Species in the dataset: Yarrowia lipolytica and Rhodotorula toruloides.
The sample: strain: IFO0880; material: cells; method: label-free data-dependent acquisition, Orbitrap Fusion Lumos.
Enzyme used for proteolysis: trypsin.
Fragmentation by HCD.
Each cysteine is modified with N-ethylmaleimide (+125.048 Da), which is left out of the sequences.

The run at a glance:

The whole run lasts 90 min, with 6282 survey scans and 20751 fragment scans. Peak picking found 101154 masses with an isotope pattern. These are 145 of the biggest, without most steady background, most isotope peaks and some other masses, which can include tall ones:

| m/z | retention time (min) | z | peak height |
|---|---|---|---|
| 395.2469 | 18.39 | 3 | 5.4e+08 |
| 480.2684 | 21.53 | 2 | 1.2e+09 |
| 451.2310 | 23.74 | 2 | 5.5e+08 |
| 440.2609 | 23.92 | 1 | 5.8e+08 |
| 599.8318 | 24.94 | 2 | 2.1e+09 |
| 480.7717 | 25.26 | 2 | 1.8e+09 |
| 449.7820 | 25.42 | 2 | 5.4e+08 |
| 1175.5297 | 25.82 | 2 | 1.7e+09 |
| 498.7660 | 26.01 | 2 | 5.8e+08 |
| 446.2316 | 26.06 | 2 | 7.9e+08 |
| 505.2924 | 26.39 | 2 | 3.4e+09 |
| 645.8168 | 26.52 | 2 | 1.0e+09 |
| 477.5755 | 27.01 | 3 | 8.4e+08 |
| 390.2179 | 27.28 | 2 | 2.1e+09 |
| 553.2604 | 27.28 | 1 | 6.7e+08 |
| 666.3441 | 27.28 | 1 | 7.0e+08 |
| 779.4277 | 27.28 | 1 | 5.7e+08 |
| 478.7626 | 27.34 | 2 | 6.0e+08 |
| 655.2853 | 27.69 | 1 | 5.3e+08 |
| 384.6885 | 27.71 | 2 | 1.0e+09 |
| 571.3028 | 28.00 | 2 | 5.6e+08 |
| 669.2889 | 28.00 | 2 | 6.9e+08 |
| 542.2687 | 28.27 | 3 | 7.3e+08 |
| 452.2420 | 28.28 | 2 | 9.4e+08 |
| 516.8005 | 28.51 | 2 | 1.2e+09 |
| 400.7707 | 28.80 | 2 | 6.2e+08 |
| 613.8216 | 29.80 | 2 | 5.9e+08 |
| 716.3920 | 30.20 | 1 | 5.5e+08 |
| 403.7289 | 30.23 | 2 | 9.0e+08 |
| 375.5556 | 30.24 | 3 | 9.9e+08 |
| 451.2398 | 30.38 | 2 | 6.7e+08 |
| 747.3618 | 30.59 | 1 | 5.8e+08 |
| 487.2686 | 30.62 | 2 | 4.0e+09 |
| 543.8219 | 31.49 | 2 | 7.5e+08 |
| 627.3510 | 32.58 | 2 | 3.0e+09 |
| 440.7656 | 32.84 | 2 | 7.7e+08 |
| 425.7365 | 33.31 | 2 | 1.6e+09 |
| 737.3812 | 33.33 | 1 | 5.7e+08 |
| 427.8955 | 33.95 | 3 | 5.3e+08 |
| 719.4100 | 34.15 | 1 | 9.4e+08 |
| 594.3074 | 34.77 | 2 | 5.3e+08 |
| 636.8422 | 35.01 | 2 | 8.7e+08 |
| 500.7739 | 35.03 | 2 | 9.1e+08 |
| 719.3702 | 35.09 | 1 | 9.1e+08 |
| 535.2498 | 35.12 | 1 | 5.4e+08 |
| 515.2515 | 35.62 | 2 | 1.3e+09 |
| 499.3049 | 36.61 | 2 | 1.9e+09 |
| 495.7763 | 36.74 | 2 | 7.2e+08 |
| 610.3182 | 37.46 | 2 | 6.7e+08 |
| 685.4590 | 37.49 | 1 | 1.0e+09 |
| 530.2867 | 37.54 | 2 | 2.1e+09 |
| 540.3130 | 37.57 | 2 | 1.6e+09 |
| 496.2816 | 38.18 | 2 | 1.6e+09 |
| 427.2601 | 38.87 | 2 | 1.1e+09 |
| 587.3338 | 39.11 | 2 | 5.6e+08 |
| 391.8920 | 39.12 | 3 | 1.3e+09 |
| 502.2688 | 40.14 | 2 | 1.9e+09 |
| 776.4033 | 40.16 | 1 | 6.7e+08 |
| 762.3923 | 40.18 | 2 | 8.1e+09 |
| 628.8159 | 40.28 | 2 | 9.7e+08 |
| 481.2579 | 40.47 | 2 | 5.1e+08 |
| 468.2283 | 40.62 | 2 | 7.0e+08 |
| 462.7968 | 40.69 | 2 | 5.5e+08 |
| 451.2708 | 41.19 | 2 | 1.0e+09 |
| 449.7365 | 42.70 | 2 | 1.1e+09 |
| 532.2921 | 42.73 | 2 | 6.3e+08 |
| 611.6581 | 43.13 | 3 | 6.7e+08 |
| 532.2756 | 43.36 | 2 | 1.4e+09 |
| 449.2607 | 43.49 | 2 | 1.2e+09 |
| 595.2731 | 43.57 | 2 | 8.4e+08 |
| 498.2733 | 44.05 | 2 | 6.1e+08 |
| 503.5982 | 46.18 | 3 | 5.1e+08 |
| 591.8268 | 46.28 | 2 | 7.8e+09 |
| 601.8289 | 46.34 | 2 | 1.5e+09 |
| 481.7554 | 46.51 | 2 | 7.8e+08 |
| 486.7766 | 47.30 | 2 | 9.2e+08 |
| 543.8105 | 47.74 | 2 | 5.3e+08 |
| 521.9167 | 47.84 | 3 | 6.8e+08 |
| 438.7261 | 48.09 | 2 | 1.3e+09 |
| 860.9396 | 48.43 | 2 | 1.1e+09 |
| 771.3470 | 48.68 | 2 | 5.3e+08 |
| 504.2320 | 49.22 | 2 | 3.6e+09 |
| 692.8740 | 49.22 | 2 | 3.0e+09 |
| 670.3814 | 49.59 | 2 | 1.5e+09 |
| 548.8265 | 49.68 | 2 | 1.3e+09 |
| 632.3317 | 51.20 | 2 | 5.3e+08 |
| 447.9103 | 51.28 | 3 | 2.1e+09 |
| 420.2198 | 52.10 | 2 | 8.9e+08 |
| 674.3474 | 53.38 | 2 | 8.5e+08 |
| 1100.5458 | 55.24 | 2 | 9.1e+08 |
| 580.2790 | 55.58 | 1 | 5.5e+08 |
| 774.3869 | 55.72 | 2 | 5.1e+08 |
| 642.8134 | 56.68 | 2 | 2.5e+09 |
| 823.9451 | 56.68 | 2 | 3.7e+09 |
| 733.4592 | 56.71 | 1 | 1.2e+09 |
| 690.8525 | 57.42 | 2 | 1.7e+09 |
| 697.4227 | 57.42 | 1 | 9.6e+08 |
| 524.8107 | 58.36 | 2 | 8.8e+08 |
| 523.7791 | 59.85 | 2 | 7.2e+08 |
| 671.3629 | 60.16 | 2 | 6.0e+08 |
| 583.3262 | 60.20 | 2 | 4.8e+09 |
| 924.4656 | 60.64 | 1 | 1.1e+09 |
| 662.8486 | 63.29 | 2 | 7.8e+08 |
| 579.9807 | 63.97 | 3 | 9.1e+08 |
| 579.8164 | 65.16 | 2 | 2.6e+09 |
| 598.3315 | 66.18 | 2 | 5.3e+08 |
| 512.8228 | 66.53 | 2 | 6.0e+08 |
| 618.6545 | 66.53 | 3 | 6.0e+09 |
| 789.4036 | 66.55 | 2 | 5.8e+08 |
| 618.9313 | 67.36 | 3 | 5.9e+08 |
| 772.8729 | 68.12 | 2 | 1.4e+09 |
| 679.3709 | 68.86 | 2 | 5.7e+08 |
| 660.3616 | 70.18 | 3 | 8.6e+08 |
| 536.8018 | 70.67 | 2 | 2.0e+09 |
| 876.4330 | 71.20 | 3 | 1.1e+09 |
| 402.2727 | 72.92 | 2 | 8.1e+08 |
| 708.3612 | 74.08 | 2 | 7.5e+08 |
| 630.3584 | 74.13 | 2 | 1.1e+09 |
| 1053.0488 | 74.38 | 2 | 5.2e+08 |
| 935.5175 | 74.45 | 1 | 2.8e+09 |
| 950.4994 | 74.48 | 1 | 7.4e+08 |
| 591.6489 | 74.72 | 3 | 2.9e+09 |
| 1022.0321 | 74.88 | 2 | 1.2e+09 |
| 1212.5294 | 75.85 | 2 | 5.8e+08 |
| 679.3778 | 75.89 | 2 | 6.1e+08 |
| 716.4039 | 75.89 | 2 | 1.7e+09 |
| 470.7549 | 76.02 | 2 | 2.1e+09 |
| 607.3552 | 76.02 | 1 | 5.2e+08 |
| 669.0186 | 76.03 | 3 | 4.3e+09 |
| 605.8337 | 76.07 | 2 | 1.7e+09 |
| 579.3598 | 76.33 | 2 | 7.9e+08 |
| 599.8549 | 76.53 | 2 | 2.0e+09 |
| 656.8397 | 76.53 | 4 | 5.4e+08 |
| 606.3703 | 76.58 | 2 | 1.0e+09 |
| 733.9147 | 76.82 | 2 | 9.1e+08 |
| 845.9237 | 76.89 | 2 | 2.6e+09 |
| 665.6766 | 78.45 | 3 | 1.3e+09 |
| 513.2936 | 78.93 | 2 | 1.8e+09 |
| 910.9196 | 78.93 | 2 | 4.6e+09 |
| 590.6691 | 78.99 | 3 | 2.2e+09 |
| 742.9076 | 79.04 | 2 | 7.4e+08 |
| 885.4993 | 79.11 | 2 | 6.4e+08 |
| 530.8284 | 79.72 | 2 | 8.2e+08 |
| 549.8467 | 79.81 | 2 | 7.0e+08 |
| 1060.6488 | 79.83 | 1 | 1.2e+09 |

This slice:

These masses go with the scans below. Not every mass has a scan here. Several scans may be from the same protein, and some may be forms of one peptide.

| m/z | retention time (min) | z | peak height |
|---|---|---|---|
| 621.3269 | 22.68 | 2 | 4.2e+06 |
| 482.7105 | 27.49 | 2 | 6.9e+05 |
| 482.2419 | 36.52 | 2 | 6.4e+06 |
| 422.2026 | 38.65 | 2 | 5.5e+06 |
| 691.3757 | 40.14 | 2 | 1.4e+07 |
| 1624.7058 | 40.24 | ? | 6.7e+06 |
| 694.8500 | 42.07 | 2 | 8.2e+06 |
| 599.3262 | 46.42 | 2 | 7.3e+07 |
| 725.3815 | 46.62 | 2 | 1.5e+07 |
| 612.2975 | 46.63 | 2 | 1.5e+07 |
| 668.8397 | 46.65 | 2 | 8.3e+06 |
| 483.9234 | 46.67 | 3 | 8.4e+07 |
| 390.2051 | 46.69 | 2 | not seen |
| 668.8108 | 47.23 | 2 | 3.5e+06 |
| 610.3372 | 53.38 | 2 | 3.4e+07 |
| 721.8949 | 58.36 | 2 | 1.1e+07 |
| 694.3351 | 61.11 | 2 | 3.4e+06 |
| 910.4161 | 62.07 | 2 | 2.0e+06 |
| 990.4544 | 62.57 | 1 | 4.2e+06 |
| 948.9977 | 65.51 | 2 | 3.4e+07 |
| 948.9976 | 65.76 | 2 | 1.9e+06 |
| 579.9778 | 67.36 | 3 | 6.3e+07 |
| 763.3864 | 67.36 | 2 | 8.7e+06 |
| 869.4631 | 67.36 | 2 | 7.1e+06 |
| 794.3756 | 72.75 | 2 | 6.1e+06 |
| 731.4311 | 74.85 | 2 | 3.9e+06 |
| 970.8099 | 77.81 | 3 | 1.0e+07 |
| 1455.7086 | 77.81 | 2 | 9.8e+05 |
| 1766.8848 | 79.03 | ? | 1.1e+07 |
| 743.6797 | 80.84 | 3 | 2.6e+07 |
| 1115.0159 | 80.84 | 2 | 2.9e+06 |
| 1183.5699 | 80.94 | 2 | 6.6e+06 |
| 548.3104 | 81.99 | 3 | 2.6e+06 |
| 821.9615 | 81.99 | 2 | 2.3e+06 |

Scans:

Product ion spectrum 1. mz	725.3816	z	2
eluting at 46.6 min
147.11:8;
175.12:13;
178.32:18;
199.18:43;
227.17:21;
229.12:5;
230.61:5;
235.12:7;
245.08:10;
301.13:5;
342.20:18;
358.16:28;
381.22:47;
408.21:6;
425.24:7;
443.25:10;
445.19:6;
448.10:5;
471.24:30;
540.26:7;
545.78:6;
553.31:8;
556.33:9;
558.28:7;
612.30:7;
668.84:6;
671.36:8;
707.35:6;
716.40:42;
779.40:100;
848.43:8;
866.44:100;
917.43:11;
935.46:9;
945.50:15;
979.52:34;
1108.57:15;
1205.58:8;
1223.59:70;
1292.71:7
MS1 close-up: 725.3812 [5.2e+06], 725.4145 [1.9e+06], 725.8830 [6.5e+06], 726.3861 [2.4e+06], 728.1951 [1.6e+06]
Proposed sequence: LLDELSPETAPHK
Posterior probability: 99%
Protein: Cation-transporting ATPase (AAT19DRAFT_16275, A0A2T0A679)
Fragment assignments: 147.11 y1, 381.22 y3, 553.31 y5, 779.40 y7, 866.44 y8, 979.52 y9, 1108.57 y10, 1223.59 y11, 612.30 y11++, 668.84 y12++, 227.17 b2, 342.20 b3, 471.24 b4, 671.36 b6, 848.43 y8-H2O, 545.78 y10-H2O++, 1205.58 y11-H2O, 199.18 a2, 443.25 a4, 229.12 int. LD, 235.12 int. PH, 245.08 int. DE, 358.16 int. LDE, 445.19 int. DELS

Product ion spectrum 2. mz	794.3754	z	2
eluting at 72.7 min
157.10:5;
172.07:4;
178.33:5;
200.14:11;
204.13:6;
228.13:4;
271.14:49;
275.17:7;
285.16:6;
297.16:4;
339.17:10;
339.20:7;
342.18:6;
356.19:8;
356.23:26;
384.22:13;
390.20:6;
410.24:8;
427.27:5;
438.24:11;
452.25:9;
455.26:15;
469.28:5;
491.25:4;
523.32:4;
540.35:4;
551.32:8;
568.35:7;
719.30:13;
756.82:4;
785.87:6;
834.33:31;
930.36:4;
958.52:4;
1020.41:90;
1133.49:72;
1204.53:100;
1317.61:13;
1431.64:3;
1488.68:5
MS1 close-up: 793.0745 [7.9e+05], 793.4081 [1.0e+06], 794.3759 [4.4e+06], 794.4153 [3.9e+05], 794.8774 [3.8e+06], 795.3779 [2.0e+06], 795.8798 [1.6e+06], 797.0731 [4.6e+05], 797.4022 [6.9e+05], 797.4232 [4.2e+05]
Proposed sequence: VGNIALWDCTDAGK
Posterior probability: 99%
Protein: DNA damage-binding protein CMR1 (FGENESH: predicted gene_7.409, A0A0K3CGR6)
Fragment assignments: 204.13 y2, 275.17 y3, 390.20 y4, 491.25 y5, 719.30 y6, 834.33 y7, 1020.41 y8, 1133.49 y9, 1204.53 y10, 1317.61 y11, 1431.64 y12, 1488.68 y13, 157.10 b2, 271.14 b3, 384.22 b4, 455.26 b5, 568.35 b6, 438.24 b5-NH3, 551.32 b6-NH3, 356.23 a4, 427.27 a5, 540.35 a6, 785.87 precursor-NH3++, 172.07 int. GN, 200.14 int. NI-CO, 228.13 int. NI, 285.16 int. GNI, 356.19 int. GNIA

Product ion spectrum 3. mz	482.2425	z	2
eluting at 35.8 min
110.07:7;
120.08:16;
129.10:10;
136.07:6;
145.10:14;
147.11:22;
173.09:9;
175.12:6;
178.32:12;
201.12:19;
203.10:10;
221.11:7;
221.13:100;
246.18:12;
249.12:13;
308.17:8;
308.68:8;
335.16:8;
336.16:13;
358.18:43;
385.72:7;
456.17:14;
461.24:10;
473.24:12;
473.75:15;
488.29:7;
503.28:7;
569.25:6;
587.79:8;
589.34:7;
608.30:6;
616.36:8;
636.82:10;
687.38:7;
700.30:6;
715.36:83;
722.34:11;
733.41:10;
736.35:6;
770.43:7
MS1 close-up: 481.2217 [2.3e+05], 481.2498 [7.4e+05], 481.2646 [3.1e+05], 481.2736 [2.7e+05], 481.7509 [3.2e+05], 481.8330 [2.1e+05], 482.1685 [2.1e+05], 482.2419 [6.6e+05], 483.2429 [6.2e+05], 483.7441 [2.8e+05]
Proposed sequence: TFPDNEIK
Posterior probability: 75%
Protein: Delta-9 fatty acid desaturase (SCD, A0A191UMV5), if the peptide is right
Fragment assignments: 147.11 y1, 503.28 y4, 715.36 y6, 358.18 y6++, 249.12 b2, 129.10 y1-H2O, 221.13 a2, 473.24 precursor-H2O++, 456.17 int. PDNE, 120.08 imm F

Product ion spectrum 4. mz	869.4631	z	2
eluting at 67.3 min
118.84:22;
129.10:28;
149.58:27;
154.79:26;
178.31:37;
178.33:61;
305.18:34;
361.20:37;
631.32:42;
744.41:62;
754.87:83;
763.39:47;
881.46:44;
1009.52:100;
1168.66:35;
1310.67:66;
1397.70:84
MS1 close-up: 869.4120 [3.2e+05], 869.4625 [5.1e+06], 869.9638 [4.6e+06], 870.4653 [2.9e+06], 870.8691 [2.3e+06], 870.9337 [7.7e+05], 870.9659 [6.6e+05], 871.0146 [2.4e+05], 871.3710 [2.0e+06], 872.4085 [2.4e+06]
Proposed sequence: IVQSGMIQHLAQAWR
Posterior probability: 99%
Protein: RHTO0S17e03554g1_1 (RHTO0S_17e03554g, A0A061BMY3)
Fragment assignments: 361.20 y2, 631.32 y5, 744.41 y6, 881.46 y7, 1009.52 y8, 1310.67 y11, 1397.70 y12, 763.39 y13++, 754.87 y13-NH3++

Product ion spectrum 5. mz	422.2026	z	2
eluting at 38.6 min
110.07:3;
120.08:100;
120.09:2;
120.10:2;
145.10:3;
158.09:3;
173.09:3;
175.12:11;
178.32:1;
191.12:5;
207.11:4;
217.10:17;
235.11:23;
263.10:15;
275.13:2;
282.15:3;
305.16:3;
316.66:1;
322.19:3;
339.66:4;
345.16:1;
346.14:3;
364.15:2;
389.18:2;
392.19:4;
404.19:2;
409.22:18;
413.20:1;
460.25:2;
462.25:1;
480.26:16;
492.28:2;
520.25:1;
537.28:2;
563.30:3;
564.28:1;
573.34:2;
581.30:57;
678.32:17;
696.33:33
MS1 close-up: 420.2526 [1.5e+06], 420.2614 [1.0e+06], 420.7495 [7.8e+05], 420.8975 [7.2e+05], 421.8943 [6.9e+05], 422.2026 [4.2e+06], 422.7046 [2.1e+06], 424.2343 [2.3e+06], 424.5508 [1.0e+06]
Proposed sequence: FDTASFR
Posterior probability: 99%
Protein: DNA damage-binding protein CMR1 (FGENESH: predicted gene_7.409, A0A0K3CGR6)
Fragment assignments: 175.12 y1, 322.19 y2, 409.22 y3, 480.26 y4, 581.30 y5, 696.33 y6, 263.10 b2, 364.15 b3, 158.09 y1-NH3, 305.16 y2-NH3, 392.19 y3-NH3, 462.25 y4-H2O, 564.28 y5-NH3, 282.15 y5-H2O++, 678.32 y6-H2O, 339.66 y6-H2O++, 346.14 b3-H2O, 235.11 a2, 413.20 precursor-H2O++, 145.10 int. TA-CO, 173.09 int. TA, 120.08 imm F

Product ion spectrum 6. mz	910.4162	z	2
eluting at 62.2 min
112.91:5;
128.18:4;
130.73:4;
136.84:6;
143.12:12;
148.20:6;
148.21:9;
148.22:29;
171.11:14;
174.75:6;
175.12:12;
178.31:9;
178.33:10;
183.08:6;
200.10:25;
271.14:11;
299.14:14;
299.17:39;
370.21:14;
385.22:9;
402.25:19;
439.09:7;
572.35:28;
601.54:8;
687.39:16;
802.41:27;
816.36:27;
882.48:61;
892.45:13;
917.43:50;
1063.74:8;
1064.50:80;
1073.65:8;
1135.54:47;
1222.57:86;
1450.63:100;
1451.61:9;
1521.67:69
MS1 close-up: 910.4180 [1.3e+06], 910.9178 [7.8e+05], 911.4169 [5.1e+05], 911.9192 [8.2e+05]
Proposed sequence: VAQACSAFDDDGIQVR
Posterior probability: 99%
Protein: RHTO0S17e03554g1_1 (RHTO0S_17e03554g, A0A061BMY3)
Fragment assignments: 175.12 y1, 402.25 y3, 572.35 y5, 687.39 y6, 802.41 y7, 917.43 y8, 1064.50 y9, 1135.54 y10, 1222.57 y11, 1450.63 y12, 1521.67 y13, 171.11 b2, 299.17 b3, 370.21 b4, 385.22 y3-NH3, 816.36 y14-H2O++, 143.12 a2, 200.10 int. AQ, 271.14 int. AQA

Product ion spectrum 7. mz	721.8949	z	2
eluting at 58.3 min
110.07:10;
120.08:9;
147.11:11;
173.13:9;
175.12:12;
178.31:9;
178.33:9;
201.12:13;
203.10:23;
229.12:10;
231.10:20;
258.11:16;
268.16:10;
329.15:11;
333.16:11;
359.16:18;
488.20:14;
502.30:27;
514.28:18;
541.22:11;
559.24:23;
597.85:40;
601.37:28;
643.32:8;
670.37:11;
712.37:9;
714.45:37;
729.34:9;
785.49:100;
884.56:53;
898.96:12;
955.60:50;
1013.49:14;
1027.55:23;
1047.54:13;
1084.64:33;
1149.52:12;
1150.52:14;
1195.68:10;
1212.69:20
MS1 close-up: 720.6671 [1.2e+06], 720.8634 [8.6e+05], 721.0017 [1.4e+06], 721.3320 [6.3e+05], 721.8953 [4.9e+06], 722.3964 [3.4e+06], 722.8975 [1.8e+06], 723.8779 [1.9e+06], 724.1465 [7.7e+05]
Proposed sequence: TEQEAVALVNQIK
Posterior probability: 99%
Protein: RHTO0S17e03554g1_1 (RHTO0S_17e03554g, A0A061BMY3)
Fragment assignments: 147.11 y1, 502.30 y4, 601.37 y5, 714.45 y6, 785.49 y7, 884.56 y8, 955.60 y9, 1084.64 y10, 1212.69 y11, 231.10 b2, 359.16 b3, 488.20 b4, 559.24 b5, 729.34 b7, 1195.68 y11-NH3, 597.85 y11-H2O++, 541.22 b5-H2O, 203.10 a2, 258.11 int. EQ, 329.15 int. QEA

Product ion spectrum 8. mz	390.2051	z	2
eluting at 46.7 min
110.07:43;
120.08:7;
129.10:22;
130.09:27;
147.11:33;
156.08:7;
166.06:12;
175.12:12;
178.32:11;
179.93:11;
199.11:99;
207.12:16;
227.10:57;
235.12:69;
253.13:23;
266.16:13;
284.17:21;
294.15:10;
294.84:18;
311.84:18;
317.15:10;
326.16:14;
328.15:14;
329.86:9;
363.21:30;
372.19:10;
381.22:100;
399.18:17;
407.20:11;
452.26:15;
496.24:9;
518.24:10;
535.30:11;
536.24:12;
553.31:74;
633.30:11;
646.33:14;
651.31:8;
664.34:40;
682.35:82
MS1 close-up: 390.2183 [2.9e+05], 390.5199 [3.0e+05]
Compared with scan 1, the neutral mass is about 670.35 Da lighter. Recurring here: that scan's y1, y3 and y5.
Proposed sequence: PETAPHK
Posterior probability: 99%
Protein: Cation-transporting ATPase (AAT19DRAFT_16275, A0A2T0A679)
Fragment assignments: 147.11 y1, 284.17 y2, 381.22 y3, 452.26 y4, 553.31 y5, 682.35 y6, 227.10 b2, 328.15 b3, 399.18 b4, 496.24 b5, 633.30 b6, 317.15 b6++, 129.10 y1-H2O, 130.09 y1-NH3, 266.16 y2-H2O, 363.21 y3-H2O, 535.30 y5-H2O, 664.34 y6-H2O, 199.11 a2, 207.12 int. PH-CO, 235.12 int. PH, 407.20 int. TAPH, 110.07 imm H

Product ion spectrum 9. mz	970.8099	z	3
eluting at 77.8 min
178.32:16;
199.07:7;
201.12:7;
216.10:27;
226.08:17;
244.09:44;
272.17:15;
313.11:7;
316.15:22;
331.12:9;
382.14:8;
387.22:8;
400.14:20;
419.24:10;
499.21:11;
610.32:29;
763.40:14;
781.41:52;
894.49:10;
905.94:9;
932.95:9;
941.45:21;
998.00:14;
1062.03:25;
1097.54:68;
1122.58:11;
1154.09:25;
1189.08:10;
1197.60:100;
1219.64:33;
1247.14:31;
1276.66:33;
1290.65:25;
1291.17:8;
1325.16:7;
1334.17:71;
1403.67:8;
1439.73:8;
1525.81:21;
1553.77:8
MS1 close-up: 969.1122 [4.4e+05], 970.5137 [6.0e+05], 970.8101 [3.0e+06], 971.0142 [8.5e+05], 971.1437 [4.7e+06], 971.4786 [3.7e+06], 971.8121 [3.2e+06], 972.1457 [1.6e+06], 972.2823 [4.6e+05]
Proposed sequence: NESSVSIAQLAQENYGPPMLPHQFPR
Posterior probability: 99%
Protein: Uncharacterized protein (FGENESH: predicted gene_6.70, A0A0K3CFG6)
Fragment assignments: 272.17 y2, 419.24 y3, 781.41 y6, 894.49 y7, 1122.58 y9, 1219.64 y10, 610.32 y10++, 1276.66 y11, 1439.73 y12, 1553.77 y13, 905.94 y15++, 941.45 y16++, 998.00 y17++, 1062.03 y18++, 1097.54 y19++, 1154.09 y20++, 1197.60 y21++, 1247.14 y22++, 1290.65 y23++, 1334.17 y24++, 244.09 b2, 331.12 b3, 932.95 y16-NH3++, 1189.08 y21-NH3++, 1325.16 y24-H2O++, 226.08 b2-H2O, 313.11 b3-H2O, 400.14 b4-H2O, 499.21 b5-H2O, 216.10 a2, 201.12 int. SI, 387.22 int. SVSI

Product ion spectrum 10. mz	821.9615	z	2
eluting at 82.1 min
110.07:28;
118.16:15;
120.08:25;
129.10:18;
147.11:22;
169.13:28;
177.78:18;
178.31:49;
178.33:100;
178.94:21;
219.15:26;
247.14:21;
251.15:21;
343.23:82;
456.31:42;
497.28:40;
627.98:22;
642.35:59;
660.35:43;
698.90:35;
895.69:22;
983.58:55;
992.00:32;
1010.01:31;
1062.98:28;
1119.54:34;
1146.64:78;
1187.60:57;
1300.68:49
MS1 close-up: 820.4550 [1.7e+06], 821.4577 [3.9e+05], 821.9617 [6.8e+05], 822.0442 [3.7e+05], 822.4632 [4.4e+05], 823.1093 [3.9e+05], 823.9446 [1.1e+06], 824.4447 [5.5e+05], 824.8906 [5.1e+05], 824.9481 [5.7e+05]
Proposed sequence: FVLHYIADLDIPVK
Posterior probability: 99%
Protein: Phosphomannomutase (RHTO0S_01e17150g, A0A061ANC2)
Fragment assignments: 147.11 y1, 343.23 y3, 456.31 y4, 983.58 y9, 1146.64 y10, 642.35 y11++, 698.90 y12++, 247.14 b2, 497.28 b4, 660.35 b5, 1187.60 b10, 1300.68 b11, 129.10 y1-H2O, 219.15 a2, 251.15 int. LH, 110.07 imm H, 120.08 imm F

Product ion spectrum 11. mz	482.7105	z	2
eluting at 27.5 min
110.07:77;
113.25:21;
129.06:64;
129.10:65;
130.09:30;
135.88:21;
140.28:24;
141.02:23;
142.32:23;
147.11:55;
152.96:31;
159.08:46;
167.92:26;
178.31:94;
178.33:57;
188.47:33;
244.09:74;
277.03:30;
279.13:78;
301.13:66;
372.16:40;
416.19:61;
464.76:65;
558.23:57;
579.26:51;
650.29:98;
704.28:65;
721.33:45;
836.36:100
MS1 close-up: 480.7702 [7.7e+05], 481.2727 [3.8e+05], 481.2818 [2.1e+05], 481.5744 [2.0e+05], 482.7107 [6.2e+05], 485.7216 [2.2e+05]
Proposed sequence: GADAAYHPY
Posterior probability: 99%
Protein: Uncharacterized protein (FGENESH: predicted gene_6.70, A0A0K3CFG6)
Fragment assignments: 279.13 y2, 416.19 y3, 579.26 y4, 650.29 y5, 721.33 y6, 836.36 y7, 129.06 b2, 244.09 b3, 301.13 int. YH, 372.16 int. AYH, 110.07 imm H

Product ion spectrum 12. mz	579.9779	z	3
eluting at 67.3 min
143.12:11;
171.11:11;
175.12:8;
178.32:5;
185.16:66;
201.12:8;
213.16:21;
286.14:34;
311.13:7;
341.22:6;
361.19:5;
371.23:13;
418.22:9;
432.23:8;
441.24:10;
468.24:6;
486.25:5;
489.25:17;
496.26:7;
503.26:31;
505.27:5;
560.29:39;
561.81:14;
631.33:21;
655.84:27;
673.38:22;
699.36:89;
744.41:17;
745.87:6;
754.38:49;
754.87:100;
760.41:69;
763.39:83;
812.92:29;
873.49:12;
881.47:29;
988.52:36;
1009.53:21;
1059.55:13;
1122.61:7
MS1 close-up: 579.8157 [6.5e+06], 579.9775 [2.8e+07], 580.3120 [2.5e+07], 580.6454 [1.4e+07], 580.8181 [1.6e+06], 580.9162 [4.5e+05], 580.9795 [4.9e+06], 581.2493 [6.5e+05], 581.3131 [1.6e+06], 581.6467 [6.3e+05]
Same neutral mass as scan 4, in a different charge state and at about the same time. The peaks in common include that scan's y2, y5, y6, y7, y8 and y13++.
Proposed sequence: IVQSGMIQHLAQAWR
Posterior probability: 99%
Protein: RHTO0S17e03554g1_1 (RHTO0S_17e03554g, A0A061BMY3)
Fragment assignments: 175.12 y1, 361.19 y2, 432.23 y3, 560.29 y4, 631.33 y5, 744.41 y6, 881.47 y7, 441.24 y7++, 1009.53 y8, 505.27 y8++, 1122.61 y9, 561.81 y9++, 655.84 y11++, 699.36 y12++, 763.39 y13++, 812.92 y14++, 213.16 b2, 341.22 b3, 754.38 y13-H2O++, 754.87 y13-NH3++, 468.24 b5-NH3, 185.16 a2
Probably mixed in: VADISLAAWGR, charge 2, m/z 579.82; its peaks: 171.11 b2, 286.14 b3, 418.22 y3, 486.25 b5, 489.25 y4, 673.38 y6, 760.41 y7, 873.49 y8, 988.52 y9, 1059.55 y10

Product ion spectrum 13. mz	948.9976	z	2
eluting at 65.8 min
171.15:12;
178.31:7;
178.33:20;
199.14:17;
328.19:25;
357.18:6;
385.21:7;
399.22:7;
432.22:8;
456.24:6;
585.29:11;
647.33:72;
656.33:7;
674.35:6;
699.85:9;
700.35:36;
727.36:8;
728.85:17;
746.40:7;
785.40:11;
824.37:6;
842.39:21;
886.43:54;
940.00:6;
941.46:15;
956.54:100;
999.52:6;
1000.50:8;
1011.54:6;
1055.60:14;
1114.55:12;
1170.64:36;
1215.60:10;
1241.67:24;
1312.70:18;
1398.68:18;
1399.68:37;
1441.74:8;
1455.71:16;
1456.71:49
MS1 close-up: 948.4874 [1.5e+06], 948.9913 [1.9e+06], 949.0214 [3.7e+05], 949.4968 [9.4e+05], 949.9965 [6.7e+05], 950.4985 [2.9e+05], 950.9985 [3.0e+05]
Proposed sequence: LGVDAEAADVPLVPASSSAK
Posterior probability: 90%
Protein: CAF1B/HIR1 beta-propeller domain-containing protein (AAT19DRAFT_10067, A0A2T0A1S0)
Fragment assignments: 647.33 y7, 746.40 y8, 956.54 y10, 1055.60 y11, 1170.64 y12, 1241.67 y13, 1312.70 y14, 1441.74 y15, 385.21 b4, 456.24 b5, 585.29 b6, 656.33 b7, 727.36 b8, 842.39 b9, 941.46 b10, 824.37 b9-H2O, 940.00 precursor-H2O++, 357.18 int. AADV

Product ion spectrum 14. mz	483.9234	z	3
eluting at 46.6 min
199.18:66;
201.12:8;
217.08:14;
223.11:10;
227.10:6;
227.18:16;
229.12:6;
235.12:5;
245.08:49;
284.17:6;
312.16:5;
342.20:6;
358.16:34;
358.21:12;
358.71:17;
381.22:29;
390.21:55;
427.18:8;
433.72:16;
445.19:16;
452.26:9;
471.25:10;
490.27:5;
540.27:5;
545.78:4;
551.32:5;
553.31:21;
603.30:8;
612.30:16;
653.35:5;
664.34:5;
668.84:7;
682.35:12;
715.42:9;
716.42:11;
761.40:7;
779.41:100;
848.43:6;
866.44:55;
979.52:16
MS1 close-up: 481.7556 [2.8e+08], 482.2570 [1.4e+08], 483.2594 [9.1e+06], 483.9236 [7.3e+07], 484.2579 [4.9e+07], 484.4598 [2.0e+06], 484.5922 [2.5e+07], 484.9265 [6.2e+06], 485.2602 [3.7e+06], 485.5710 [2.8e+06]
Same neutral mass as scan 1, in a different charge state and at about the same time. Shared peaks include that scan's b4, y3, y5, y7, y8, y9, y11++ and y12++.
Proposed sequence: LLDELSPETAPHK
Posterior probability: 99%
Protein: Cation-transporting ATPase (AAT19DRAFT_16275, A0A2T0A679)
Fragment assignments: 284.17 y2, 381.22 y3, 452.26 y4, 553.31 y5, 682.35 y6, 779.41 y7, 390.21 y7++, 866.44 y8, 433.72 y8++, 979.52 y9, 490.27 y9++, 612.30 y11++, 668.84 y12++, 227.18 b2, 342.20 b3, 471.25 b4, 664.34 y6-H2O, 761.40 y7-H2O, 848.43 y8-H2O, 545.78 y10-H2O++, 603.30 y11-H2O++, 653.35 b6-H2O, 199.18 a2, 201.12 int. LS, 217.08 int. DE-CO, 227.10 int. PE, 229.12 int. LD, 235.12 int. PH, 245.08 int. DE, 358.16 int. LDE, 445.19 int. DELS

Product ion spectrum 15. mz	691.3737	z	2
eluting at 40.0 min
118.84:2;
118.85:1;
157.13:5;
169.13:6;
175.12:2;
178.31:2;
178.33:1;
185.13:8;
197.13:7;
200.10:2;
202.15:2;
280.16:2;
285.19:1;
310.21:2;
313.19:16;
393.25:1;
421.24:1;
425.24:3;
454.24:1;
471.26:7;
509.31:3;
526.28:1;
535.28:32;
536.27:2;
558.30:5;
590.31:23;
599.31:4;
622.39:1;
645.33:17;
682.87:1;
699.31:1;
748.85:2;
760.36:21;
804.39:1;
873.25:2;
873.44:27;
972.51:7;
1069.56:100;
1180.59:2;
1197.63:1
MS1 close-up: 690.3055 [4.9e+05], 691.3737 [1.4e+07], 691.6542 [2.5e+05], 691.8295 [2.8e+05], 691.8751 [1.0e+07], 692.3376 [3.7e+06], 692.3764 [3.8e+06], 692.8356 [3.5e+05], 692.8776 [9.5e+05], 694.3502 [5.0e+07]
Proposed sequence: IAQPVLDSSPAQR
Posterior probability: 99%
Protein: glutathione gamma-glutamylcysteinyltransferase (RHTO0S_12e01640g, A0A061BGS9)
Fragment assignments: 175.12 y1, 471.26 y4, 558.30 y5, 645.33 y6, 760.36 y7, 873.44 y8, 972.51 y9, 1069.56 y10, 535.28 y10++, 1197.63 y11, 599.31 y11++, 185.13 b2, 313.19 b3, 509.31 b5, 622.39 b6, 454.24 y4-NH3, 526.28 y10-H2O++, 1180.59 y11-NH3, 590.31 y11-H2O++, 157.13 a2, 285.19 a3, 169.13 int. PV-CO, 197.13 int. PV, 200.10 int. AQ, 310.21 int. PVL, 425.24 int. PVLD

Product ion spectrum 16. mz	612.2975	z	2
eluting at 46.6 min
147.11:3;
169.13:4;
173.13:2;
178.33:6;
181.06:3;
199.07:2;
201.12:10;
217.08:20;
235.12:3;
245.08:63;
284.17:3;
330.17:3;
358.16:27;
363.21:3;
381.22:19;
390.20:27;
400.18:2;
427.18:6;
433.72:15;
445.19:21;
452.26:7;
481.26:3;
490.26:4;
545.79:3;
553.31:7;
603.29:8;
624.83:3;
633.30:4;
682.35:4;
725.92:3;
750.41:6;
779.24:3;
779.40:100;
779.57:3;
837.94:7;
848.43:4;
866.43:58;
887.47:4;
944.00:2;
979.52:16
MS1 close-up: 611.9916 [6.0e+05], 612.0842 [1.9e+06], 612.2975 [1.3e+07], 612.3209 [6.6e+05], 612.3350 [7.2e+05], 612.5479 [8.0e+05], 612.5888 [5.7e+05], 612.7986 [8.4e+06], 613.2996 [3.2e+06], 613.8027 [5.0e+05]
Compared with scan 14, the neutral mass is about 226.17 Da lighter. The peaks in common include scan 14's y5, y6, y7, y7++, y8, y8++, y9 and y9++. Shifted by that mass: that scan's b4 to 245.08 (b2 here).
Proposed sequence: DELSPETAPHK
Posterior probability: 99%
Protein: Cation-transporting ATPase (AAT19DRAFT_16275, A0A2T0A679)
Fragment assignments: 147.11 y1, 284.17 y2, 381.22 y3, 452.26 y4, 553.31 y5, 682.35 y6, 779.40 y7, 390.20 y7++, 866.43 y8, 433.72 y8++, 979.52 y9, 490.26 y9++, 245.08 b2, 358.16 b3, 445.19 b4, 363.21 y3-H2O, 848.43 y8-H2O, 481.26 y9-H2O++, 427.18 b4-H2O, 217.08 a2, 330.17 a3, 603.29 precursor-H2O++, 173.13 int. LS-CO, 201.12 int. LS, 235.12 int. PH, 633.30 int. PETAPH

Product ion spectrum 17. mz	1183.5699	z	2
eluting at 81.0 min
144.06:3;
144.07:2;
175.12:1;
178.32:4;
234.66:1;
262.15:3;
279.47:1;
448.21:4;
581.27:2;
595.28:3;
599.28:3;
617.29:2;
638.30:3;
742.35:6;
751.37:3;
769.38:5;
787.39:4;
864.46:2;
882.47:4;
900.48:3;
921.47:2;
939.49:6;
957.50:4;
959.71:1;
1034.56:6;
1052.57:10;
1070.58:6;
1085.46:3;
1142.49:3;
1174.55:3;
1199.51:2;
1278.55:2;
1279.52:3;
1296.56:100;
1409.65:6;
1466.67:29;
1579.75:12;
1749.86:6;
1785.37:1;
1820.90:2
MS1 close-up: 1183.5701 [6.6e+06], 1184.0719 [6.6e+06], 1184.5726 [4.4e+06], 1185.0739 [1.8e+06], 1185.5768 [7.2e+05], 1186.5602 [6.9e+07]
Proposed sequence: TTTGAGGAGLLGLPGGGGNDFFGESR
Posterior probability: 99%
Protein: Cation-transporting ATPase (AAT19DRAFT_16275, A0A2T0A679)
Fragment assignments: 175.12 y1, 262.15 y2, 448.21 y4, 595.28 y5, 742.35 y6, 1085.46 y10, 1142.49 y11, 1199.51 y12, 1296.56 y13, 1409.65 y14, 1466.67 y15, 1579.75 y16, 1749.86 y18, 1820.90 y19, 617.29 b8, 787.39 b10, 900.48 b11, 957.50 b12, 1070.58 b13, 1278.55 y13-H2O, 1279.52 y13-NH3, 599.28 b8-H2O, 769.38 b10-H2O, 882.47 b11-H2O, 939.49 b12-H2O, 1052.57 b13-H2O, 1174.55 precursor-H2O++

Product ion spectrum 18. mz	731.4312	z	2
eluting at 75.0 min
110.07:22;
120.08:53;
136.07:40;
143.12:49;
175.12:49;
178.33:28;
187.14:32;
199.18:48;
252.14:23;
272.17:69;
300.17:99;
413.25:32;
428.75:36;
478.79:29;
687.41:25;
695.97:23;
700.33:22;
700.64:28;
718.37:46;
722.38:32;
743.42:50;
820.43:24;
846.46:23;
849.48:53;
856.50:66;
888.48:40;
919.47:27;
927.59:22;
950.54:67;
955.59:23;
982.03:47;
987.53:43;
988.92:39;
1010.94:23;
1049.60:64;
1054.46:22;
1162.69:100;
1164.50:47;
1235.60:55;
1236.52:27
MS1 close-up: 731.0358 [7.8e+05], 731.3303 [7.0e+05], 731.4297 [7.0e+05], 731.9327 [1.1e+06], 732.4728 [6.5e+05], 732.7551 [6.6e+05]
Proposed sequence: IWLVTPRPLPQAA
Posterior probability: 80%
Protein: CAF1B/HIR1 beta-propeller domain-containing protein (AAT19DRAFT_10067, A0A2T0A1S0), if the peptide is right
Fragment assignments: 950.54 y9, 1049.60 y10, 1162.69 y11, 300.17 b2, 413.25 b3, 272.17 a2

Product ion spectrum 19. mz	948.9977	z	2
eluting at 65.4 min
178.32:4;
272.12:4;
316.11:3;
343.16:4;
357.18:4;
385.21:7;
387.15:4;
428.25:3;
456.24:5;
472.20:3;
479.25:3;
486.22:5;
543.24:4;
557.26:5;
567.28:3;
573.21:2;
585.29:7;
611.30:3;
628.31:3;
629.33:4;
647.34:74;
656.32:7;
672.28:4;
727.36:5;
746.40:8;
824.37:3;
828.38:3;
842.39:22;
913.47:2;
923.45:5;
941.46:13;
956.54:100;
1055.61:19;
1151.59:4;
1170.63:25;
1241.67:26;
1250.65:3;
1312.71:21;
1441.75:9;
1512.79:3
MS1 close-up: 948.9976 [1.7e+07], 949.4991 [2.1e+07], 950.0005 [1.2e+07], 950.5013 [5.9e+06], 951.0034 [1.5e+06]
The same precursor as scan 13 and at about the same time. Recurring here: that scan's y7, y8, y10, y11, y12, y13, y14 and y15.
Proposed sequence: LGVDAEAADVPLVPASSSAK
Posterior probability: 99%
Protein: CAF1B/HIR1 beta-propeller domain-containing protein (AAT19DRAFT_10067, A0A2T0A1S0)
Fragment assignments: 479.25 y5, 647.34 y7, 746.40 y8, 956.54 y10, 1055.61 y11, 1170.63 y12, 1241.67 y13, 1312.71 y14, 1441.75 y15, 1512.79 y16, 385.21 b4, 456.24 b5, 585.29 b6, 656.32 b7, 727.36 b8, 842.39 b9, 941.46 b10, 1151.59 b12, 1250.65 b13, 629.33 y7-H2O, 567.28 b6-H2O, 824.37 b9-H2O, 923.45 b10-H2O, 428.25 a5, 272.12 int. GVD, 316.11 int. DAE, 343.16 int. GVDA, 357.18 int. AADV, 387.15 int. DAEA

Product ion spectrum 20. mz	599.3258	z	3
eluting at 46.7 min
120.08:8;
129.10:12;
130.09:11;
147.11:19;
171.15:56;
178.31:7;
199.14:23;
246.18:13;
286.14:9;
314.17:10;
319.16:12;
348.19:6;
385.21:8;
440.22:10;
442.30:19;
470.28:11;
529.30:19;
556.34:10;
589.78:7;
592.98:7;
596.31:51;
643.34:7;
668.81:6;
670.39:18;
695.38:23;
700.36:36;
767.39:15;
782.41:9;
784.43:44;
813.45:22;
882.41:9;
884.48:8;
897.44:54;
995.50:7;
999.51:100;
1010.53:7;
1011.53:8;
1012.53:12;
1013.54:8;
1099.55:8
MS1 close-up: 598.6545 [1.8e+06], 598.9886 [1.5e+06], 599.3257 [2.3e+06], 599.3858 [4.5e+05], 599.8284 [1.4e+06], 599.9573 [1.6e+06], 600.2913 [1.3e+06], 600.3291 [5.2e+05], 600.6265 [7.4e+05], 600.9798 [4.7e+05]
Proposed sequence: RPGVADVSDLNNNPVVK isolated at M+2
Posterior probability: 99%
Protein: Delta-9 fatty acid desaturase (SCD, A0A191UMV5)
Fragment assignments: 147.11 y1, 246.18 y2, 442.30 y4, 556.34 y5, 670.39 y6, 784.43 y7, 1012.53 y9, 1099.55 y10, 596.31 b6, 695.38 b7, 348.19 b7++, 782.41 b8, 897.44 b9, 1010.53 b10, 129.10 y1-H2O, 130.09 y1-NH3, 767.39 y7-NH3, 995.50 y9-NH3, 440.22 b9-H2O++, 592.98 precursor-NH3+++, 171.15 int. VV-CO, 199.14 int. VV, 286.14 int. VAD, 385.21 int. VADV, 1011.53 b10 13C

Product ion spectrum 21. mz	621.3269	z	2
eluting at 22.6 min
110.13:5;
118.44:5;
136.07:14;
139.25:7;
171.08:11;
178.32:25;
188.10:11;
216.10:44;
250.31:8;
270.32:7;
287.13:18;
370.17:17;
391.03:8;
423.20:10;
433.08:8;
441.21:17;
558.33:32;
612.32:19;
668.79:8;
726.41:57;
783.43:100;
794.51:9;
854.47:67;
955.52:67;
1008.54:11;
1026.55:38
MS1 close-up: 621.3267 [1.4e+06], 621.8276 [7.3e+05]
Proposed sequence: NTATAGPAPVTGGK
Posterior probability: 90%
Protein: Uncharacterized protein (FGENESH: predicted gene_3.353, A0A0K3CFQ8)
Fragment assignments: 558.33 y6, 726.41 y8, 783.43 y9, 854.47 y10, 955.52 y11, 1026.55 y12, 216.10 b2, 287.13 b3, 1008.54 y12-H2O, 370.17 b4-H2O, 441.21 b5-H2O, 188.10 a2, 612.32 precursor-H2O++

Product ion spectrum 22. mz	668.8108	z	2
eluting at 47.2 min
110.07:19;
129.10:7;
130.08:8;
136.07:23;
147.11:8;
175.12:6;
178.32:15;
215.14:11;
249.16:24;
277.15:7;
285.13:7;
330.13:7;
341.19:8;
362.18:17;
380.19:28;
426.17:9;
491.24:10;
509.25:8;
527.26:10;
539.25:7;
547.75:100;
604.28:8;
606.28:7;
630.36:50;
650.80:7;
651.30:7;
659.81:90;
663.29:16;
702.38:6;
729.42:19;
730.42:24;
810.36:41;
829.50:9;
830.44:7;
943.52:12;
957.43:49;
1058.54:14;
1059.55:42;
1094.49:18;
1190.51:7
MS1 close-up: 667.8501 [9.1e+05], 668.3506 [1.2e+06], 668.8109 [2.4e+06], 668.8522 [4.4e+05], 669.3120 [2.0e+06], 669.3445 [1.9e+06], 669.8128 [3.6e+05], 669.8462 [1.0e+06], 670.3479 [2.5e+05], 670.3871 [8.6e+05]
Proposed sequence: EIHFFGDNTQ[Deamidated]K
Posterior probability: 65%
Could also be: EIHFFGDN[Deamidated]TQK [30%]
The peaks do not settle the modification site.
Protein: Phosphomannomutase (RHTO0S_01e17150g, A0A061ANC2)
Fragment assignments (best match): 147.11 y1, 491.24 y4, 606.28 y5, 663.29 y6, 810.36 y7, 957.43 y8, 1094.49 y9, 547.75 y9++, 380.19 b3, 527.26 b4, 1190.51 b10, 129.10 y1-H2O, 130.08 y1-NH3, 362.18 b3-H2O, 509.25 b4-H2O, 215.14 a2, 659.81 precursor-H2O++, 285.13 int. HF, 110.07 imm H

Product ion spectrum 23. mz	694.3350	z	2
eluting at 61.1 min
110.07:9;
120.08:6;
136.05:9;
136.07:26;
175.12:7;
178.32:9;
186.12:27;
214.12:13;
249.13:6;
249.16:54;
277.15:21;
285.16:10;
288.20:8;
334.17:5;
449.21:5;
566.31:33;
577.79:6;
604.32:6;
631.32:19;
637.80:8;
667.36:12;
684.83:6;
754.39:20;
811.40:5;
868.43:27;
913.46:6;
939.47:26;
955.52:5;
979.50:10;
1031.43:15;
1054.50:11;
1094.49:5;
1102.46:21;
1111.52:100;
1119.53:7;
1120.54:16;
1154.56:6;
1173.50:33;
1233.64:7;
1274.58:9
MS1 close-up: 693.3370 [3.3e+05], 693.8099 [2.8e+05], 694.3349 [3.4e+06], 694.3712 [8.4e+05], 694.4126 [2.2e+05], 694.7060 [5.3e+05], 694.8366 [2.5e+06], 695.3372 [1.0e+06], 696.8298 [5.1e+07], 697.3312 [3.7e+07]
Proposed sequence: LYGDANSTPFFR
Posterior probability: 99%
Protein: CAF1B/HIR1 beta-propeller domain-containing protein (AAT19DRAFT_10067, A0A2T0A1S0)
Fragment assignments: 175.12 y1, 566.31 y4, 667.36 y5, 754.39 y6, 868.43 y7, 939.47 y8, 1054.50 y9, 1111.52 y10, 1274.58 y11, 637.80 y11++, 277.15 b2, 334.17 b3, 449.21 b4, 1094.49 y10-NH3, 249.16 a2, 120.08 imm F, 136.07 imm Y

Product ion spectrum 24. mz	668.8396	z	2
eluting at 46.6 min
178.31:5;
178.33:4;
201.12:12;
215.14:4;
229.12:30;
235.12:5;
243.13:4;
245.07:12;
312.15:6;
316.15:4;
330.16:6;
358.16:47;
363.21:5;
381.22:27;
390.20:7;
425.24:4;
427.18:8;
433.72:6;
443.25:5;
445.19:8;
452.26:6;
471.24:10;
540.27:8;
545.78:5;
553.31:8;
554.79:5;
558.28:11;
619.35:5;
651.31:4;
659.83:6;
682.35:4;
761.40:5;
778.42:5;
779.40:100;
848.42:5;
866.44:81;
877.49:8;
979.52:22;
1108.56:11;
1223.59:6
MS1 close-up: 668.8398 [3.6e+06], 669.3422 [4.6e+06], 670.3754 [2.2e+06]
Relative to scan 14, the neutral mass is about 113.08 Da lighter. The two peak together, so the shorter may have broken off the longer in the ion source. The peaks in common include that scan's y4, y5, y6, y7, y7++, y8, y8++ and y9. Shifted by that mass: scan 14's b3 to 229.12 (b2 here), b4 to 358.16 (b3 here).
Proposed sequence: LDELSPETAPHK
Posterior probability: 99%
Protein: Cation-transporting ATPase (AAT19DRAFT_16275, A0A2T0A679)
Fragment assignments: 381.22 y3, 452.26 y4, 553.31 y5, 682.35 y6, 779.40 y7, 390.20 y7++, 866.44 y8, 433.72 y8++, 979.52 y9, 1108.56 y10, 554.79 y10++, 1223.59 y11, 229.12 b2, 358.16 b3, 471.24 b4, 558.28 b5, 363.21 y3-H2O, 761.40 y7-H2O, 848.42 y8-H2O, 545.78 y10-H2O++, 540.27 b5-H2O, 201.12 a2, 330.16 a3, 443.25 a4, 659.83 precursor-H2O++, 215.14 int. EL-CO, 235.12 int. PH, 243.13 int. EL, 245.07 int. DE, 445.19 int. DELS

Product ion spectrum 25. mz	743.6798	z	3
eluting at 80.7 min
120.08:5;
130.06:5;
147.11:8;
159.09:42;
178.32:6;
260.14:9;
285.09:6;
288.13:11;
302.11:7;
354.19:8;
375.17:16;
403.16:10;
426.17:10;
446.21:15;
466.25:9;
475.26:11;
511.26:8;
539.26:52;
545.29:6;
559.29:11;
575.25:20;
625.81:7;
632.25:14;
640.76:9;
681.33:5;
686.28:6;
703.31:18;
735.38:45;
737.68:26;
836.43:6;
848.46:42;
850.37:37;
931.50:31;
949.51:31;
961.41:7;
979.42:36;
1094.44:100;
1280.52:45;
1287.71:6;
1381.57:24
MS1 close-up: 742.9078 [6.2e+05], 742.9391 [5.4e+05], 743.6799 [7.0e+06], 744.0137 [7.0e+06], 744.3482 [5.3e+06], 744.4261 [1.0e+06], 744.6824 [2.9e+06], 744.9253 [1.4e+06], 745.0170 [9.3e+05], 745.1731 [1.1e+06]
Proposed sequence: SSNHLPVLTWDEFQEACK
Posterior probability: 99%
Protein: Delta-9 fatty acid desaturase (SCD, A0A191UMV5)
Fragment assignments: 147.11 y1, 375.17 y2, 446.21 y3, 575.25 y4, 703.31 y5, 850.37 y6, 979.42 y7, 1094.44 y8, 1280.52 y9, 640.76 y9++, 1381.57 y10, 426.17 b4, 539.26 b5, 735.38 b7, 848.46 b8, 949.51 b9, 475.26 b9++, 625.81 b11++, 686.28 y5-NH3, 961.41 y7-H2O, 632.25 y9-NH3++, 931.50 b9-H2O, 466.25 b9-H2O++, 559.29 b10-H2O++, 681.33 b12-H2O++, 511.26 a5, 737.68 precursor-H2O+++, 260.14 int. TW-CO, 288.13 int. TW, 302.11 int. WD, 403.16 int. TWD, 120.08 imm F, 159.09 imm W

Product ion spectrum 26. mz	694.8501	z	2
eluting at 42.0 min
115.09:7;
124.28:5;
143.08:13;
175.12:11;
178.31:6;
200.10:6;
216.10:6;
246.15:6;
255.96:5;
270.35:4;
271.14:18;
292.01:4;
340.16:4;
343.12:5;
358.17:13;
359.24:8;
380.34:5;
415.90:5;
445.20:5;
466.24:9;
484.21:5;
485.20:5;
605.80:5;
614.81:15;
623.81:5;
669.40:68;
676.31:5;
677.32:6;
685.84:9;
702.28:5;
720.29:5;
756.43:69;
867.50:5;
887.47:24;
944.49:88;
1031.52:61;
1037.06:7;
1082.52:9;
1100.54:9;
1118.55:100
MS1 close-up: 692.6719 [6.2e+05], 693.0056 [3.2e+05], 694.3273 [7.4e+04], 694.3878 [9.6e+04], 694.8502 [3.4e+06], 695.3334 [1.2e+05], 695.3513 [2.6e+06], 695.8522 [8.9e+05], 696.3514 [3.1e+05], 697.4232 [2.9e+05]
Proposed sequence: AAQSSGMSPAAALAR
Posterior probability: 99%
Protein: Uncharacterized protein (FGENESH: predicted gene_6.70, A0A0K3CFG6)
Fragment assignments: 175.12 y1, 246.15 y2, 359.24 y3, 669.40 y7, 756.43 y8, 887.47 y9, 944.49 y10, 1031.52 y11, 1118.55 y12, 623.81 y13++, 143.08 b2, 271.14 b3, 358.17 b4, 445.20 b5, 720.29 b8, 1100.54 y12-H2O, 614.81 y13-H2O++, 340.16 b4-H2O, 484.21 b6-H2O, 702.28 b8-H2O, 115.09 a2, 685.84 precursor-H2O++, 200.10 int. AQ, 216.10 int. QS

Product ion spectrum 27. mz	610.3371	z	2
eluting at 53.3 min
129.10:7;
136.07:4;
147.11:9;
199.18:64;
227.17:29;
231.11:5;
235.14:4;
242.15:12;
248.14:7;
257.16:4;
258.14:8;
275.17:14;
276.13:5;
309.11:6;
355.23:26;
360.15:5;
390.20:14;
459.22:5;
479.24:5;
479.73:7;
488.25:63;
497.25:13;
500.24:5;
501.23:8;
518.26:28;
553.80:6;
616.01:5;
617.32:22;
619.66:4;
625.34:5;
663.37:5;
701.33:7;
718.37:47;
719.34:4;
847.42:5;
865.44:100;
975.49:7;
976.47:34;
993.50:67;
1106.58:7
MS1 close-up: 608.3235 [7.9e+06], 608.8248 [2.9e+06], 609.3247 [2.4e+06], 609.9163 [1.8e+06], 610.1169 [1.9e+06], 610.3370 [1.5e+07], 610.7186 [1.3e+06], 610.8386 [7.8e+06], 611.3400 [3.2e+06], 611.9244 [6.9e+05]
Proposed sequence: LLQFTVQDQK
Posterior probability: 99%
Protein: RHTO0S17e03554g1_1 (RHTO0S_17e03554g, A0A061BMY3)
Fragment assignments: 147.11 y1, 275.17 y2, 390.20 y3, 518.26 y4, 617.32 y5, 718.37 y6, 865.44 y7, 993.50 y8, 497.25 y8++, 1106.58 y9, 553.80 y9++, 227.17 b2, 355.23 b3, 129.10 y1-H2O, 257.16 y2-H2O, 258.14 y2-NH3, 500.24 y4-H2O, 501.23 y4-NH3, 975.49 y8-H2O, 976.47 y8-NH3, 488.25 y8-H2O++, 199.18 a2, 242.15 int. LQ, 248.14 int. QF-CO, 276.13 int. QF

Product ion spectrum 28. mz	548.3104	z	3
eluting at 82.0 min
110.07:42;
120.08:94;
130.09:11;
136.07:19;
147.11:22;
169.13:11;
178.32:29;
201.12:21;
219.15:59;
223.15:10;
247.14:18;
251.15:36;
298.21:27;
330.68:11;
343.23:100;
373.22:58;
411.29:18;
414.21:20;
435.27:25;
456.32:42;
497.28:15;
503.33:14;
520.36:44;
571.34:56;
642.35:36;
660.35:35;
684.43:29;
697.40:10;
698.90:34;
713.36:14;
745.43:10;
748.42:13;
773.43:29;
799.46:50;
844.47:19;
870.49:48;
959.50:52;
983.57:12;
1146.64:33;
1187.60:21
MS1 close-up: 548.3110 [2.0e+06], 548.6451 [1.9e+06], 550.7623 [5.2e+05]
The same neutral mass as scan 10, at another charge and at about the same time. The peaks in common include that scan's b10, y1, y3, y4, y9, y10, y11++ and y12++.
Proposed sequence: FVLHYIADLDIPVK
Posterior probability: 99%
Protein: Phosphomannomutase (RHTO0S_01e17150g, A0A061ANC2)
Fragment assignments: 147.11 y1, 343.23 y3, 456.32 y4, 571.34 y5, 684.43 y6, 799.46 y7, 870.49 y8, 983.57 y9, 1146.64 y10, 642.35 y11++, 698.90 y12++, 748.42 y13++, 247.14 b2, 497.28 b4, 660.35 b5, 330.68 b5++, 773.43 b6, 844.47 b7, 959.50 b8, 1187.60 b10, 130.09 y1-NH3, 219.15 a2, 223.15 int. LH-CO, 251.15 int. LH, 414.21 int. LHY, 110.07 imm H, 120.08 imm F, 136.07 imm Y

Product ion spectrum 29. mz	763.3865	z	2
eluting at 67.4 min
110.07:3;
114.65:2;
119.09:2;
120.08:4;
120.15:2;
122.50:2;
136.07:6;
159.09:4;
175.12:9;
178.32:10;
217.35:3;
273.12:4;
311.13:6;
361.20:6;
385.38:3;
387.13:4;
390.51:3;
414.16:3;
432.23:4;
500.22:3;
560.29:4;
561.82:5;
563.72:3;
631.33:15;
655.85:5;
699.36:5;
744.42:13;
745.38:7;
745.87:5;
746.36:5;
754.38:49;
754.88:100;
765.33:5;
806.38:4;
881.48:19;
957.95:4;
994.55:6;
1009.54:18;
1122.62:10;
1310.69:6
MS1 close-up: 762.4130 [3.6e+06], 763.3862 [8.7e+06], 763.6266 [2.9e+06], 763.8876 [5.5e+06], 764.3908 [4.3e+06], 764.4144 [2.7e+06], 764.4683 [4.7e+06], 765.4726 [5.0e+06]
Against scan 4, this peptide measures about 212.15 Da lighter. The two peak together, so the shorter may have broken off the longer in the ion source. Shared peaks include scan 4's y2, y5, y6, y7, y8 and y11.
Proposed sequence: QSGMIQHLAQAWR
Posterior probability: 99%
Protein: RHTO0S17e03554g1_1 (RHTO0S_17e03554g, A0A061BMY3)
Fragment assignments: 175.12 y1, 361.20 y2, 432.23 y3, 560.29 y4, 631.33 y5, 744.42 y6, 881.48 y7, 1009.54 y8, 1122.62 y9, 561.82 y9++, 1310.69 y11, 655.85 y11++, 699.36 y12++, 273.12 b3, 387.13 b4-NH3, 500.22 b5-NH3, 765.33 b7-NH3, 754.38 precursor-H2O++, 754.88 precursor-NH3++, 110.07 imm H, 159.09 imm W

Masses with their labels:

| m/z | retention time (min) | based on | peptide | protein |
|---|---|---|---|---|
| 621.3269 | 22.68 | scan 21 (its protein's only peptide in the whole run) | NTATAGPAPVTGGK | Uncharacterized protein (A0A0K3CFQ8) (rests on one peptide) |
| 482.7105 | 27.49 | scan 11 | GADAAYHPY | Uncharacterized protein (A0A0K3CFG6) |
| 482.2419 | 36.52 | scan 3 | TFPDNEIK (uncertain) | SCD, if the peptide is right |
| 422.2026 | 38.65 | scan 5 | FDTASFR | DNA damage-binding protein CMR1 (A0A0K3CGR6) |
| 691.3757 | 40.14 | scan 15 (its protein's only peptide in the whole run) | IAQPVLDSSPAQR | glutathione gamma-glutamylcysteinyltransferase (A0A061BGS9) (rests on one peptide) |
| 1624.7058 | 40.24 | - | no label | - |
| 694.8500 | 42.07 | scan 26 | AAQSSGMSPAAALAR | Uncharacterized protein (A0A0K3CFG6) |
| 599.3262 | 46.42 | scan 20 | RPGVADVSDLNNNPVVK isolated at M+2 | SCD |
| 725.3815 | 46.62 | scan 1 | LLDELSPETAPHK | Cation-transporting ATPase (A0A2T0A679) |
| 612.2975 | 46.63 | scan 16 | DELSPETAPHK | Cation-transporting ATPase (A0A2T0A679) |
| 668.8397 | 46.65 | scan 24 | LDELSPETAPHK | Cation-transporting ATPase (A0A2T0A679) |
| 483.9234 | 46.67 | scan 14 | LLDELSPETAPHK | Cation-transporting ATPase (A0A2T0A679) |
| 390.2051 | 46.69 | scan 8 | PETAPHK | Cation-transporting ATPase (A0A2T0A679) |
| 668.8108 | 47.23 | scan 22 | EIHFFGDNTQ[Deamidated]K (site uncertain) | Phosphomannomutase (A0A061ANC2) |
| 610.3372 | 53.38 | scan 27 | LLQFTVQDQK | RHTO0S17e03554g1_1 (A0A061BMY3) |
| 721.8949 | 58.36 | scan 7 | TEQEAVALVNQIK | RHTO0S17e03554g1_1 (A0A061BMY3) |
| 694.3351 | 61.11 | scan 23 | LYGDANSTPFFR | CAF1B/HIR1 beta-propeller domain-containing protein (A0A2T0A1S0) |
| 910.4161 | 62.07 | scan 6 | VAQACSAFDDDGIQVR | RHTO0S17e03554g1_1 (A0A061BMY3) |
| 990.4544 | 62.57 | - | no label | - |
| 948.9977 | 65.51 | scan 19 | LGVDAEAADVPLVPASSSAK | CAF1B/HIR1 beta-propeller domain-containing protein (A0A2T0A1S0) |
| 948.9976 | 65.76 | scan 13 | LGVDAEAADVPLVPASSSAK | CAF1B/HIR1 beta-propeller domain-containing protein (A0A2T0A1S0) |
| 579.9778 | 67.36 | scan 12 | IVQSGMIQHLAQAWR | RHTO0S17e03554g1_1 (A0A061BMY3) |
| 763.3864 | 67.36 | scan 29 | QSGMIQHLAQAWR | RHTO0S17e03554g1_1 (A0A061BMY3) |
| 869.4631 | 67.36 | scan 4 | IVQSGMIQHLAQAWR | RHTO0S17e03554g1_1 (A0A061BMY3) |
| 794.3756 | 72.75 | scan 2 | VGNIALWDCTDAGK | DNA damage-binding protein CMR1 (A0A0K3CGR6) |
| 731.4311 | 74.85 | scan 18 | IWLVTPRPLPQAA (uncertain) | CAF1B/HIR1 beta-propeller domain-containing protein (A0A2T0A1S0), if the peptide is right |
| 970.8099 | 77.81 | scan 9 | NESSVSIAQLAQENYGPPMLPHQFPR | Uncharacterized protein (A0A0K3CFG6) |
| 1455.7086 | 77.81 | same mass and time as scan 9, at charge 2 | NESSVSIAQLAQENYGPPMLPHQFPR | Uncharacterized protein (A0A0K3CFG6) |
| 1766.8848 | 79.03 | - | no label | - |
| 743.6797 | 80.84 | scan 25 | SSNHLPVLTWDEFQEACK | SCD |
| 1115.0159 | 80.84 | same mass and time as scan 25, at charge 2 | SSNHLPVLTWDEFQEACK | SCD |
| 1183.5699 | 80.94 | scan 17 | TTTGAGGAGLLGLPGGGGNDFFGESR | Cation-transporting ATPase (A0A2T0A679) |
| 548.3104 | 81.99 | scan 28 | FVLHYIADLDIPVK | Phosphomannomutase (A0A061ANC2) |
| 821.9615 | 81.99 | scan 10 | FVLHYIADLDIPVK | Phosphomannomutase (A0A061ANC2) |

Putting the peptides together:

- Scans 1, 8, 14, 16, 17 and 24: 5 peptides of Cation-transporting ATPase (AAT19DRAFT_16275, A0A2T0A679). These scans cover residues 201-226 and 1549-1561 of its 1839 residues.
- Scans 2 and 5: 2 peptides of DNA damage-binding protein CMR1 (FGENESH: predicted gene_7.409, A0A0K3CGR6). These scans cover residues 727-733 and 1232-1245 of its 1583 residues.
- Scans 4, 6, 7, 12, 27 and 29: 5 peptides of RHTO0S17e03554g1_1 (RHTO0S_17e03554g, A0A061BMY3). These scans cover residues 170-179, 197-211, 257-272 and 285-297 of its 443 residues.
- Scans 9, 11 and 26: 3 peptides of Uncharacterized protein (FGENESH: predicted gene_6.70, A0A0K3CFG6). These scans cover residues 405-413, 450-475 and 806-820 of its 1165 residues.
- Scans 10, 22 and 28: 2 peptides of Phosphomannomutase (RHTO0S_01e17150g, A0A061ANC2). These scans cover residues 115-128 and 216-226 of its 260 residues.
- Scans 13, 19 and 23: 2 peptides of CAF1B/HIR1 beta-propeller domain-containing protein (AAT19DRAFT_10067, A0A2T0A1S0). These scans cover residues 526-537 and 654-673 of its 880 residues. Scan 18 may belong here too.
- Scans 20 and 25: 2 peptides of Delta-9 fatty acid desaturase (SCD, A0A191UMV5). These scans cover residues 215-231 and 386-403 of its 545 residues. Scan 3 may belong here too.